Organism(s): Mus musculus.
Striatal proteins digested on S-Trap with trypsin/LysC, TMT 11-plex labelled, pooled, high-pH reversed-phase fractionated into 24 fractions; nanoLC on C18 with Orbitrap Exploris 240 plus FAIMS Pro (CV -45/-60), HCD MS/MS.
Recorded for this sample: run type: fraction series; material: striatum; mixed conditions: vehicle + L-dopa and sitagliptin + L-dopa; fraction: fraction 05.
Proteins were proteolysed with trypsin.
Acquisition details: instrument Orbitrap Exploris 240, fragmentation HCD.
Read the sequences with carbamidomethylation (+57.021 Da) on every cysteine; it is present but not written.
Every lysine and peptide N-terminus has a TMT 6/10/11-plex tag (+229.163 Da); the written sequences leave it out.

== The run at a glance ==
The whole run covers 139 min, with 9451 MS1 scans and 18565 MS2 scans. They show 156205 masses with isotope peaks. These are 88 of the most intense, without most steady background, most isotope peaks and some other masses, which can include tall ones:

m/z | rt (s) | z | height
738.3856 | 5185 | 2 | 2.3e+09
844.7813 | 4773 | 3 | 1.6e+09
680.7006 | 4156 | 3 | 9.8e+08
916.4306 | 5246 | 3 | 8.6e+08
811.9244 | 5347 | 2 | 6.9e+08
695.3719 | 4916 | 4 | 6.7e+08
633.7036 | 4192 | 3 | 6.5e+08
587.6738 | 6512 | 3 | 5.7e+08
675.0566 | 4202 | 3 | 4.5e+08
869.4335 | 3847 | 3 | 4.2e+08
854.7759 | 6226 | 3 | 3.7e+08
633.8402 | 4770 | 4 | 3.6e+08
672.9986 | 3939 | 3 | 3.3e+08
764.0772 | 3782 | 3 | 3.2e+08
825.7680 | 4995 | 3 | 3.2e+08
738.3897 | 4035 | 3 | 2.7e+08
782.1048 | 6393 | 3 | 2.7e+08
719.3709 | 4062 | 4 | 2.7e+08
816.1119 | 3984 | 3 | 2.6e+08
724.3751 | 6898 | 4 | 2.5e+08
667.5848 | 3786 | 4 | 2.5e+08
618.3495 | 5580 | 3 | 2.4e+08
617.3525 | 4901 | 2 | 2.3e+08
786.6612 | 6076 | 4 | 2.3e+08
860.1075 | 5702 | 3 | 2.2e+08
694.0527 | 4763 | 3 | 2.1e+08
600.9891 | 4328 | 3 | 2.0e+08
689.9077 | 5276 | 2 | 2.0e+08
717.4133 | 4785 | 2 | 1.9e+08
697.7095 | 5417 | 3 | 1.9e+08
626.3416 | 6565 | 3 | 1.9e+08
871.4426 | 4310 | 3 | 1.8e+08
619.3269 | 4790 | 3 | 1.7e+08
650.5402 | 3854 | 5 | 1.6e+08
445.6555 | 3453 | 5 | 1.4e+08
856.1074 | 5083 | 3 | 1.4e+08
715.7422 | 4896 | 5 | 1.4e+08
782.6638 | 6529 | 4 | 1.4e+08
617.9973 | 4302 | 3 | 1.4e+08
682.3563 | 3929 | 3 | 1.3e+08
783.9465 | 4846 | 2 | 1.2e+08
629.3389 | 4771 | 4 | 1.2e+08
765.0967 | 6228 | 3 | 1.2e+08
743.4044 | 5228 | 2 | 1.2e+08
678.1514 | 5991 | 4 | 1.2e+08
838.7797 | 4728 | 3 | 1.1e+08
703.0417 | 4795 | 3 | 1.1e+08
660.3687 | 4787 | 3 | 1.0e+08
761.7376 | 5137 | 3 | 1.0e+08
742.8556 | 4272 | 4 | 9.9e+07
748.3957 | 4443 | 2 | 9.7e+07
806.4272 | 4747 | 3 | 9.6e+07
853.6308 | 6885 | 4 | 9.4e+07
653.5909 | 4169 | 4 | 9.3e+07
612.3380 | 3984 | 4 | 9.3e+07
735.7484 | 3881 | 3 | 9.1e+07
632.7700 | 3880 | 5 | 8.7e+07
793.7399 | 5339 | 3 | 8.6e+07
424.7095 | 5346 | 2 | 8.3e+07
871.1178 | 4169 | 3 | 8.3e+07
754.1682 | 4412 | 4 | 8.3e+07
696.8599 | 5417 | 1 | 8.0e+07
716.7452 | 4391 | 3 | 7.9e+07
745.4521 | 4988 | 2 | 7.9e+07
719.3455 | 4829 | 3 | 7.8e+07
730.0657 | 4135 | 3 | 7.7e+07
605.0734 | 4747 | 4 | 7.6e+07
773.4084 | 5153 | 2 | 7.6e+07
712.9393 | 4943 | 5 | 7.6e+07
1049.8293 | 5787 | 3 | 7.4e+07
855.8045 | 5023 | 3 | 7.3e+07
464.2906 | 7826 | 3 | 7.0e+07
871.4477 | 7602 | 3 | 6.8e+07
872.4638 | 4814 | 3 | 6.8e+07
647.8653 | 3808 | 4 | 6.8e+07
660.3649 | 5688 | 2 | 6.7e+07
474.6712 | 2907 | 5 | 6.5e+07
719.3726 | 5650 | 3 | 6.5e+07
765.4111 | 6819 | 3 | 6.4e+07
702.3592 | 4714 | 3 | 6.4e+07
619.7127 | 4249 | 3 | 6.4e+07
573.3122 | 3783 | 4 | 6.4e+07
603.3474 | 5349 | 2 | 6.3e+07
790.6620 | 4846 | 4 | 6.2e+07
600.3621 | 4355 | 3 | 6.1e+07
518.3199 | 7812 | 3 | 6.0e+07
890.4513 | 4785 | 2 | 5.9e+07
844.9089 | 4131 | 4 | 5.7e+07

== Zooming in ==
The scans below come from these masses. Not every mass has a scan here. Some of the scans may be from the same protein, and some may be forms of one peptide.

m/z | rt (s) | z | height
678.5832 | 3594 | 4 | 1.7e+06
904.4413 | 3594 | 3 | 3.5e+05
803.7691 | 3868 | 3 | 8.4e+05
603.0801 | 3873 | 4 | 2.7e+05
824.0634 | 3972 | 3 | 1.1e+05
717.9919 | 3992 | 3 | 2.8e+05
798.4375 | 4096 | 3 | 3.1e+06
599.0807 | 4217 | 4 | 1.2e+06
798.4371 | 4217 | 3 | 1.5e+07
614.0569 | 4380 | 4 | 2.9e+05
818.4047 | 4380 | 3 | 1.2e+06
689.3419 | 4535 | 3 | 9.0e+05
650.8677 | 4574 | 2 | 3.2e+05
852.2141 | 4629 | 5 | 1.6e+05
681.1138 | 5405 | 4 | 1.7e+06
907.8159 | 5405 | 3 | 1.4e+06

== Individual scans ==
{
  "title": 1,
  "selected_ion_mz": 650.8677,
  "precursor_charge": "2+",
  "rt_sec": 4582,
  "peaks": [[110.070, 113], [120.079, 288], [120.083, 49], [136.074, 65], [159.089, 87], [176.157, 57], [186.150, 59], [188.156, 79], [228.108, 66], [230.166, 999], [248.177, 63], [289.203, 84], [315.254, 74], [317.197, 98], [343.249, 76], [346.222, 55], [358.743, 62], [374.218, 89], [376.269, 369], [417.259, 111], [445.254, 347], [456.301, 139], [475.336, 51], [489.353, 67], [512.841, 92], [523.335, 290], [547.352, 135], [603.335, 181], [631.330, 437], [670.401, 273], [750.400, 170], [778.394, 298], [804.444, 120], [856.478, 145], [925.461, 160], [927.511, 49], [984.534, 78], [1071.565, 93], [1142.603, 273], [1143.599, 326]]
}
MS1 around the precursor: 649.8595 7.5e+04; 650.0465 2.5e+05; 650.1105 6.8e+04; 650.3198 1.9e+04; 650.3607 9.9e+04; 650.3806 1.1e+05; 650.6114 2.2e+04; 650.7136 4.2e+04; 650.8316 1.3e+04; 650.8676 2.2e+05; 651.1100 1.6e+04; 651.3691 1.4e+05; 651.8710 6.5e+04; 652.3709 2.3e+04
Peptide: SGAWFFK (confidence 99%)
Labelled peaks:
ion	m/z
cleaved tag	230.166
b4	631.330
y1	376.269
b3	445.254
b5	778.394
y2	523.335
imm F	120.079
y3	670.401
a4	603.335
a5	750.400
b6	925.461
y4	856.478
a3	417.259
b1	317.197
b2	374.218
imm W	159.089
a1	289.203
y6	984.534
a2	346.222
y5	927.511

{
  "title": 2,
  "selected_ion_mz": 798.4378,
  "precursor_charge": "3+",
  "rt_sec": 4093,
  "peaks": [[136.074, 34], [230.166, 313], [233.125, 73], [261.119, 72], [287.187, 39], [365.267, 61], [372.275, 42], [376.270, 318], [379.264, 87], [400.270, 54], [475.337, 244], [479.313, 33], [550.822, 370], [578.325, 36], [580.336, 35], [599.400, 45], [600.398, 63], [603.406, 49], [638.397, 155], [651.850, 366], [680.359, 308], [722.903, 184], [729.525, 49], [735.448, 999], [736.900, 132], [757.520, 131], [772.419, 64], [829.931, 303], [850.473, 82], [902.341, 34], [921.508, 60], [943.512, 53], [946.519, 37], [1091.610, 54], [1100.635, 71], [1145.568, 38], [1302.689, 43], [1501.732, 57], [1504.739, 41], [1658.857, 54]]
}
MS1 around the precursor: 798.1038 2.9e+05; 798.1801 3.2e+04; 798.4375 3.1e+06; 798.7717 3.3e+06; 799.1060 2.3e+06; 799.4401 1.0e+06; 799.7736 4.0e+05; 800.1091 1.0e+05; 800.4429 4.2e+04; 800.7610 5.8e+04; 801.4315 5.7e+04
Peptide: GLKPMDSN[Deamidated]GLADPYVK (confidence 98%)
Labelled peaks:
ion	m/z
y4	735.448
b6 2+	550.822
b8 2+	651.850
y1	376.270
cleaved tag	230.166
b9 2+	680.359
b12 2+	829.931
y2	475.337
y3	638.397
b10 2+	736.900
b3	757.520
b3 2+	379.264
y5	850.473
internal PY-CO	233.125
internal PY	261.119
b6	1100.635
b11 2+	772.419
y6	921.508
y8	1091.610
b2	400.270
b12	1658.857
a3	729.525
b8	1302.689
a2	372.275
b1	287.187
imm Y	136.074

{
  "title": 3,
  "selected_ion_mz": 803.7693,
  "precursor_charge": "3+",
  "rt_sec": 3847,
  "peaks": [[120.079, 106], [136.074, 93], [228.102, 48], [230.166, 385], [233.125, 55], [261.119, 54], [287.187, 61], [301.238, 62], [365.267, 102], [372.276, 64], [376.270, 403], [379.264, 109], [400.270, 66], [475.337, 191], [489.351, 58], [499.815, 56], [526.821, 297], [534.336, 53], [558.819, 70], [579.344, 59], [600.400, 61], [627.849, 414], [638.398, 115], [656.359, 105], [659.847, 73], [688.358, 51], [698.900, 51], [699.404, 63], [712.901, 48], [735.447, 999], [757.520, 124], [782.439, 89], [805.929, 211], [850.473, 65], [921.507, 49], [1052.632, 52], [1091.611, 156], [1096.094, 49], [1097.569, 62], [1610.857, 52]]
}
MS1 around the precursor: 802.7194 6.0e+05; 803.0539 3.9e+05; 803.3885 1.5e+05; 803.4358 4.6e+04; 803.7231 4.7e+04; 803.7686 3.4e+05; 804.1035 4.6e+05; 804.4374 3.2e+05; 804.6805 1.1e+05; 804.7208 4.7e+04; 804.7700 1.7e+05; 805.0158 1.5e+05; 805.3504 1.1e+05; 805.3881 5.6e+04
Relative to scan 2, this peptide measures about 15.99 Da heavier. Shared peaks include scan 2's b3 2+, y1, y2, y3, y4, y5, y6 and y8. Moved by the same mass, divided by the ion's charge: that scan's b6 2+ to 558.819, b8 2+ to 659.847, b9 2+ to 688.358.
Peptide: GLKPM[Oxidation]DSN[Deamidated]GLADPYVK (confidence 95%)
Labelled peaks:
ion	m/z
y4	735.447
y1	376.270
cleaved tag	230.166
y2	475.337
y8	1091.611
b3	757.520
y3	638.398
b3 2+	379.264
imm Y	136.074
precursor-CH4SO 3+	782.439
b8 2+	659.847
b6 2+	558.819
b2	400.270
y5	850.473
a2	372.276
b1	287.187
internal PY-CO	233.125
internal PY	261.119
b6-CH4SO	1052.632
b12-CH4SO	1610.857
b9 2+	688.358
y6	921.507

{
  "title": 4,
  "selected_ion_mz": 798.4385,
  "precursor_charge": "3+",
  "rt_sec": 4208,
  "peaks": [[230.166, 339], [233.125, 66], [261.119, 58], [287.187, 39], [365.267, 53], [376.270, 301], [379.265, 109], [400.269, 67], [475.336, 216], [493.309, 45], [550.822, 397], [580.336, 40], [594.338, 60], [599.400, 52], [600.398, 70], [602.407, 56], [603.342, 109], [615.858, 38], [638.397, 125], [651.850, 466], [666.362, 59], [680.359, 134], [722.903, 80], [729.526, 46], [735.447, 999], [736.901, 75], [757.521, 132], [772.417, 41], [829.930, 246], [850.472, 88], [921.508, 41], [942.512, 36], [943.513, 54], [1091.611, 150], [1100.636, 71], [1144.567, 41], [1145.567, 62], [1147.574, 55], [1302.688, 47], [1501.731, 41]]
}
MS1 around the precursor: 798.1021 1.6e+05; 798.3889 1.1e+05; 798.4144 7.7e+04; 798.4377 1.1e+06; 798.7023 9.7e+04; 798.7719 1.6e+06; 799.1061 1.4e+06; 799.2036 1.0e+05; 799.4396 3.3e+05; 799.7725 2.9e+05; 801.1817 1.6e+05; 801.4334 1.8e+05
The same precursor as scan 2, but 2 min later. Recurring here: scan 2's b12 2+, y1, y2, y3, y4, y5, y6 and y8.
Peptide: GLKPMDSN[Deamidated]GLADPYVK (confidence 99%)
Labelled peaks:
ion	m/z
y4	735.447
b8 2+	651.850
b6 2+	550.822
cleaved tag	230.166
y1	376.270
b12 2+	829.930
y2	475.336
y8	1091.611
b9 2+	680.359
b3	757.521
y3	638.397
b3 2+	379.265
y5	850.472
b10 2+	736.901
b6	1100.636
b2	400.269
internal PY-CO	233.125
b7 2+	594.338
internal PY	261.119
b8	1302.688
a3	729.526
b5 2+	493.309
b11 2+	772.417
y6	921.508
b1	287.187

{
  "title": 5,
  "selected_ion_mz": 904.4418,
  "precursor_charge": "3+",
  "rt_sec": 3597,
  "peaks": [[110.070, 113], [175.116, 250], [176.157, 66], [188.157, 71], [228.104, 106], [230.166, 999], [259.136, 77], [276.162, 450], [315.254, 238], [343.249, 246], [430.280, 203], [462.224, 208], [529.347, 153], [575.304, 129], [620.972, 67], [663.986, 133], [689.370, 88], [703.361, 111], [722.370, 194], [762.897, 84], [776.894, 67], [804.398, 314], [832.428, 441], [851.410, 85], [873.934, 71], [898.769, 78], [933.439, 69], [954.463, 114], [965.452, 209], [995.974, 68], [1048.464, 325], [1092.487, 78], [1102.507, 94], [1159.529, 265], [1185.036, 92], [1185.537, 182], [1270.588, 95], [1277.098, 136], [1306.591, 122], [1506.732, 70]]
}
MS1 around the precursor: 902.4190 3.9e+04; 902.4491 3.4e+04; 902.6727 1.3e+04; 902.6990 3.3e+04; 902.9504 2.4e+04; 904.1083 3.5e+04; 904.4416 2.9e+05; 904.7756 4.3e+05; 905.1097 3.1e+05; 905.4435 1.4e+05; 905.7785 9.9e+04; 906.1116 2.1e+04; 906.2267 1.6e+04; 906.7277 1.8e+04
Peptide: ISVCDEDKFGHNEFIGETR (confidence 99%)
Labelled peaks:
ion	m/z
cleaved tag	230.166
y2	276.162
y12 2+	832.428
b7	1048.464
b5	804.398
y10	1159.529
y1	175.116
b1	343.249
a1	315.254
y8	965.452
y4	462.224
b2	430.280
y6	722.370
y18 2+ iso1	1185.537
b3	529.347
y5	575.304
y11	1306.591
y14 2+	954.463
imm H	110.070
b8 2+	703.361
y9	1102.507
y18 2+	1185.036
b4	689.370
y7	851.410
precursor-NH3 3+	898.769
y2-NH3	259.136
b11 2+	873.934
b6	933.439
b9 2+	776.894

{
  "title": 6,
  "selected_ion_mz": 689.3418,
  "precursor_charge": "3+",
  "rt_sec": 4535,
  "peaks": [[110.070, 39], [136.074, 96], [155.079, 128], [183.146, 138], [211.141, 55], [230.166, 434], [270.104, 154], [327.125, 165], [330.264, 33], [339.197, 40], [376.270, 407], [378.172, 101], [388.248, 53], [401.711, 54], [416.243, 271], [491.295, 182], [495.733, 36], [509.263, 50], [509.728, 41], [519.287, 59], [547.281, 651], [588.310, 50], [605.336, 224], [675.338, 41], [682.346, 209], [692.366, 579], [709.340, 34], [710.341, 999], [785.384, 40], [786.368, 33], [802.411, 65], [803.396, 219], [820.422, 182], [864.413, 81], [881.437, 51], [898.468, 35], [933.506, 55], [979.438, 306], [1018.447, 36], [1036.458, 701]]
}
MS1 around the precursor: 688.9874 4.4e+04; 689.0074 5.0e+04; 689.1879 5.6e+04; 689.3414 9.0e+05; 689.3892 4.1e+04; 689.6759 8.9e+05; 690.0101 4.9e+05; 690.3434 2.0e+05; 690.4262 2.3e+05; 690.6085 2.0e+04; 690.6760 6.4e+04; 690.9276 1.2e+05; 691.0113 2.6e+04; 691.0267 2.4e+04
Peptide: WMYPGDGPLQSNDK (confidence 99%)
Labelled peaks:
ion	m/z
b3	710.341
b7	1036.458
b2	547.281
y4	692.366
cleaved tag	230.166
y1	376.270
b6	979.438
b1	416.243
y3	605.336
y5-NH3	803.396
a3	682.346
y5	820.422
y2	491.295
internal PGDG	327.125
internal PGD	270.104
internal PL-CO	183.146
internal PG	155.079
imm Y	136.074
b5	864.413
y5-H2O	802.411
a2	519.287
y6	933.506
internal PL	211.141
y5-H2O 2+	401.711
a1	388.248
y3-NH3	588.310
y4-NH3	675.338
internal PLQ	339.197
b7-H2O	1018.447

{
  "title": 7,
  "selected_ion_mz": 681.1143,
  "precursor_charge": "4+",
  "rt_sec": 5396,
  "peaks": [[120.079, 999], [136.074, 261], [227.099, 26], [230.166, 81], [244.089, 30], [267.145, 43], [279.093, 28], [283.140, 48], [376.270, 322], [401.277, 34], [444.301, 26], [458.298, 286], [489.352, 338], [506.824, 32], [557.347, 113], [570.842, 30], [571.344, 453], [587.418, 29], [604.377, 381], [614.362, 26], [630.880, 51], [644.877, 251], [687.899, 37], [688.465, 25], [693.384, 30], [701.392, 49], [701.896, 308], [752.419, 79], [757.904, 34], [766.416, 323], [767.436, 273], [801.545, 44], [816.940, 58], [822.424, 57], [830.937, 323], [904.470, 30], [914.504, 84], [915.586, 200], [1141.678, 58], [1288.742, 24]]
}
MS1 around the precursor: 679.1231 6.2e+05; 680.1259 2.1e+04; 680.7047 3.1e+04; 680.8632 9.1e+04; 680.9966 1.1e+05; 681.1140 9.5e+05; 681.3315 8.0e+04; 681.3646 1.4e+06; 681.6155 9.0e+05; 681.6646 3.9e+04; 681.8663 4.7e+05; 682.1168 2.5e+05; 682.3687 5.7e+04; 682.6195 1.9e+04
Peptide: KTLNPEFNEEFFYDIK (confidence 99%)
Labelled peaks:
ion	m/z
imm F	120.079
b6 2+	571.344
y3	604.377
y2	489.352
b9 2+	766.416
b10 2+	830.937
y1	376.270
b8 2+	701.896
b4 2+	458.298
y4	767.436
imm Y	136.074
b7 2+	644.877
b4	915.586
y5	914.504
cleaved tag	230.166
b6	1141.678
b10-NH3 2+	822.424
b3	801.545
b3 2+	401.277
b9-NH3 2+	757.904
b5 2+	506.824
b11 2+	904.470
internal NE	244.089
b8-NH3 2+	693.384
b1	587.418
internal YD	279.093
internal PE	227.099
b2	688.465
b7	1288.742

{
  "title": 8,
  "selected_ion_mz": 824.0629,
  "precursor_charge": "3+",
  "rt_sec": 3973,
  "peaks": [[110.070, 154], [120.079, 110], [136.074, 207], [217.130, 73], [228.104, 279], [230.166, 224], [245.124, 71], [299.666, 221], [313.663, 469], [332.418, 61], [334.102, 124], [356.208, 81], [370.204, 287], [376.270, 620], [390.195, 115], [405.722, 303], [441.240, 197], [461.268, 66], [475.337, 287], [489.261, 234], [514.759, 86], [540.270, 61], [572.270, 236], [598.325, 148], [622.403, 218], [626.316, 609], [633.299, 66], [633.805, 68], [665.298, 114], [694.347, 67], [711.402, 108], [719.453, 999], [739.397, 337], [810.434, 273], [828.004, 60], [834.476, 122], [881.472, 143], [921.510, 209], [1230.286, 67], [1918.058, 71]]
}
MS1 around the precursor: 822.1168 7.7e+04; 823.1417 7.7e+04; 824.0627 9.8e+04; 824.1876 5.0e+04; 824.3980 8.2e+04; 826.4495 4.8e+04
Peptide: CVHLAAM[Oxidation]DAN[Deamidated]GYSDPFVK (confidence 90%)
Labelled peaks:
ion	m/z
y4	719.453
y1	376.270
b3	626.316
b3 2+	313.663
b4	739.397
b5 2+	405.722
y2	475.337
b4 2+	370.204
b5	810.434
b8 2+	572.270
b2	489.261
cleaved tag	230.166
y3	622.403
y6	921.510
imm Y	136.074
b6 2+	441.240
imm H	110.070
a3	598.325
b6	881.472
internal AM[Oxidation]D	334.102
y5	834.476
b1	390.195
b10 2+	665.298
imm F	120.079
a4	711.402
b7 2+	514.759
internal PF-CO	217.130
internal PF	245.124

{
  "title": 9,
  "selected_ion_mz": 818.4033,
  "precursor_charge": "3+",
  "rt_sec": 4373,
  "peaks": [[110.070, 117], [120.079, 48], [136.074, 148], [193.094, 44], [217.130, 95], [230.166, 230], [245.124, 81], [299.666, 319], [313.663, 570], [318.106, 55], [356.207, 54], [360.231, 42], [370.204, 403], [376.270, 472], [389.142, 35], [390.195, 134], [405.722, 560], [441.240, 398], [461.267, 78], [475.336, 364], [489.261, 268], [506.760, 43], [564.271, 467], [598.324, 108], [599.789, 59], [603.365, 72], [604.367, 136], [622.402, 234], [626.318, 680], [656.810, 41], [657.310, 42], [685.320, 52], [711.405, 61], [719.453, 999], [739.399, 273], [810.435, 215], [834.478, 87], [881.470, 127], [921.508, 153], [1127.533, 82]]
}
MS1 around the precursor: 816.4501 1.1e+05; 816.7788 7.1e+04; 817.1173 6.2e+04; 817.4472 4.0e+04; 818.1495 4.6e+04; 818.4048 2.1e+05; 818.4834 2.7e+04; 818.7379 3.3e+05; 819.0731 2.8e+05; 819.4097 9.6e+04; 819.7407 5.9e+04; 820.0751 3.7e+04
Compared with scan 8, the neutral mass is about 16.98 Da lighter. Shared peaks include scan 8's b6, b6 2+, y1, y2, y3, y4, y5 and y6. Moved by the same mass, divided by the ion's charge: that scan's b10 2+ to 656.810.
Peptide: CVHLAAMDANGYSDPFVK (confidence 99%)
Labelled peaks:
ion	m/z
y4	719.453
b3	626.318
b3 2+	313.663
b5 2+	405.722
y1	376.270
b8 2+	564.271
b4 2+	370.204
b6 2+	441.240
y2	475.336
b4	739.399
b2	489.261
y3	622.402
cleaved tag	230.166
b5	810.435
y6	921.508
imm Y	136.074
b1	390.195
b6	881.470
imm H	110.070
a3	598.324
internal PF-CO	217.130
y5	834.478
b8	1127.533
internal PF	245.124
a4	711.405
b9 2+	599.789
internal AMD	318.106
b11 2+	685.320
imm F	120.079
b7 2+	506.760
y4 2+	360.231
b10 2+ iso1	657.310
b10 2+	656.810
internal AAMD	389.142

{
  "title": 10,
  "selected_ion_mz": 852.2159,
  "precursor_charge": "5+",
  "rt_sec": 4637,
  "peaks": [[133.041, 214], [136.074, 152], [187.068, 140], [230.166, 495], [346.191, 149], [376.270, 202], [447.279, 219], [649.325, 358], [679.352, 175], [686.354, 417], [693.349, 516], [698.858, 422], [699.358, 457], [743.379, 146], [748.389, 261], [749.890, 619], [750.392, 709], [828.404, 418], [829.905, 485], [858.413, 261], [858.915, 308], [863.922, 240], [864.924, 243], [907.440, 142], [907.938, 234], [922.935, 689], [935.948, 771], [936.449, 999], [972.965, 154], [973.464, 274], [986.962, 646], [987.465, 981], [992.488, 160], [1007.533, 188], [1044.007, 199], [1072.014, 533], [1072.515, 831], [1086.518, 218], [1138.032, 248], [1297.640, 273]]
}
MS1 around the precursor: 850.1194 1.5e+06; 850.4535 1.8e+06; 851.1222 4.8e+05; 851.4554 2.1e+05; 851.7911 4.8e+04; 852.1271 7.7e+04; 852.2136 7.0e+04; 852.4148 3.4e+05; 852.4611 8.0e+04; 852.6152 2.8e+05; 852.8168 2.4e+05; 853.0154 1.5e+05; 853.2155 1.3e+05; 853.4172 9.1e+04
Peptide: NVAGDGVNRCILCGEQLGMLGSACVVCEDCKK (confidence 99%)
Labelled peaks:
ion	m/z
y12 2+ iso1	936.449
b16 2+ iso1	987.465
b18 2+ iso1	1072.515
y12 2+	935.948
b12 2+ iso1	750.392
b15 2+	922.935
b16 2+	986.962
b12 2+	749.890
b18 2+	1072.014
b11 2+	693.349
cleaved tag	230.166
b13 2+	829.905
y7 2+ iso1	699.358
y7 2+	698.858
y9 2+	828.404
b5	686.354
y6 2+	649.325
b14 2+ iso1	858.915
y6	1297.640
b14 2+	858.413
y8 2+	748.389
y10 2+	863.922
y11 2+ iso1	907.938
y3 2+	447.279
y15 2+	1086.518
imm C(cam)	133.041
y1	376.270
y13 2+	992.488
b6	743.379
y11 2+	907.440
internal GE	187.068

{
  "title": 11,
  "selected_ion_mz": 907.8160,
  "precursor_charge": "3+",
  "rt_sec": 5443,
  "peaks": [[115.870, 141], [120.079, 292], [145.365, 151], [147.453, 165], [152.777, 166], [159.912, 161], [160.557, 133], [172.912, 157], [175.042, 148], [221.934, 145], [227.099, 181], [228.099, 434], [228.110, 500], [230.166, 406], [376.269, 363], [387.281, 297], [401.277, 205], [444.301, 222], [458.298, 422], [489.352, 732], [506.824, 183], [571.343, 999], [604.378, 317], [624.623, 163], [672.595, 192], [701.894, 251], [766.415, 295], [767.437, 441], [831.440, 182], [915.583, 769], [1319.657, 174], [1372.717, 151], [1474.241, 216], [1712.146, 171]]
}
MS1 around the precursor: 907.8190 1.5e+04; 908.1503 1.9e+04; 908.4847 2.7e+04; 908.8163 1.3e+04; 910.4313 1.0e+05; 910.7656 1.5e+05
Same neutral mass as scan 7, at another charge. The peaks in common include scan 7's b5 2+, b6 2+, b8 2+, b9 2+, y1, y2, y3 and y4.
Peptide: KTLNPEFNEEFFYDIK (confidence 99%)
Labelled peaks:
ion	m/z
b6 2+	571.343
b4	915.583
y2	489.352
y4	767.437
b4 2+	458.298
cleaved tag	230.166
y1	376.269
y3	604.378
b9 2+	766.415
imm F	120.079
b8 2+	701.894
b3 2+	401.277
b5 2+	506.824
internal PE	227.099
y8	1319.657

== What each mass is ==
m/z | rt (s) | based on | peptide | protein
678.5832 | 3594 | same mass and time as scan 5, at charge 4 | ISVCDEDKFGHNEFIGETR | Rph3a
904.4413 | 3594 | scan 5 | ISVCDEDKFGHNEFIGETR | Rph3a
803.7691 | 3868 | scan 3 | GLKPM[Oxidation]DSN[Deamidated]GLADPYVK | Rph3a
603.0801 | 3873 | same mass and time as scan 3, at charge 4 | GLKPM[Oxidation]DSN[Deamidated]GLADPYVK | Rph3a
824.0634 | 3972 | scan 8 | CVHLAAM[Oxidation]DAN[Deamidated]GYSDPFVK | Rph3a
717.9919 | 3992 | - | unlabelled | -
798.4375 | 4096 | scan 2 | GLKPMDSN[Deamidated]GLADPYVK | Rph3a
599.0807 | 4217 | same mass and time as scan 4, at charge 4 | GLKPMDSN[Deamidated]GLADPYVK | Rph3a
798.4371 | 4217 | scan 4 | GLKPMDSN[Deamidated]GLADPYVK | Rph3a
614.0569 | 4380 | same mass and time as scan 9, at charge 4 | CVHLAAMDANGYSDPFVK | Rph3a
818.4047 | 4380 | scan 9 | CVHLAAMDANGYSDPFVK | Rph3a
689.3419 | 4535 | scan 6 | WMYPGDGPLQSNDK | Rph3a
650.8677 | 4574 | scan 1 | SGAWFFK | Rph3a
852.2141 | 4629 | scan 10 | NVAGDGVNRCILCGEQLGMLGSACVVCEDCKK | Rph3a
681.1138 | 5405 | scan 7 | KTLNPEFNEEFFYDIK | Rph3a
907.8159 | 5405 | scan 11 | KTLNPEFNEEFFYDIK | Rph3a

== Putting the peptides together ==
- Scans 1, 2, 3, 4, 5, 6, 7, 8, 9, 10 and 11: 7 peptides of Rabphilin-3A (Rph3a, P47708). These scans cover residues 9-22, 85-116, 150-156, 405-420, 467-485, 561-578 and 598-613 of its 681 residues.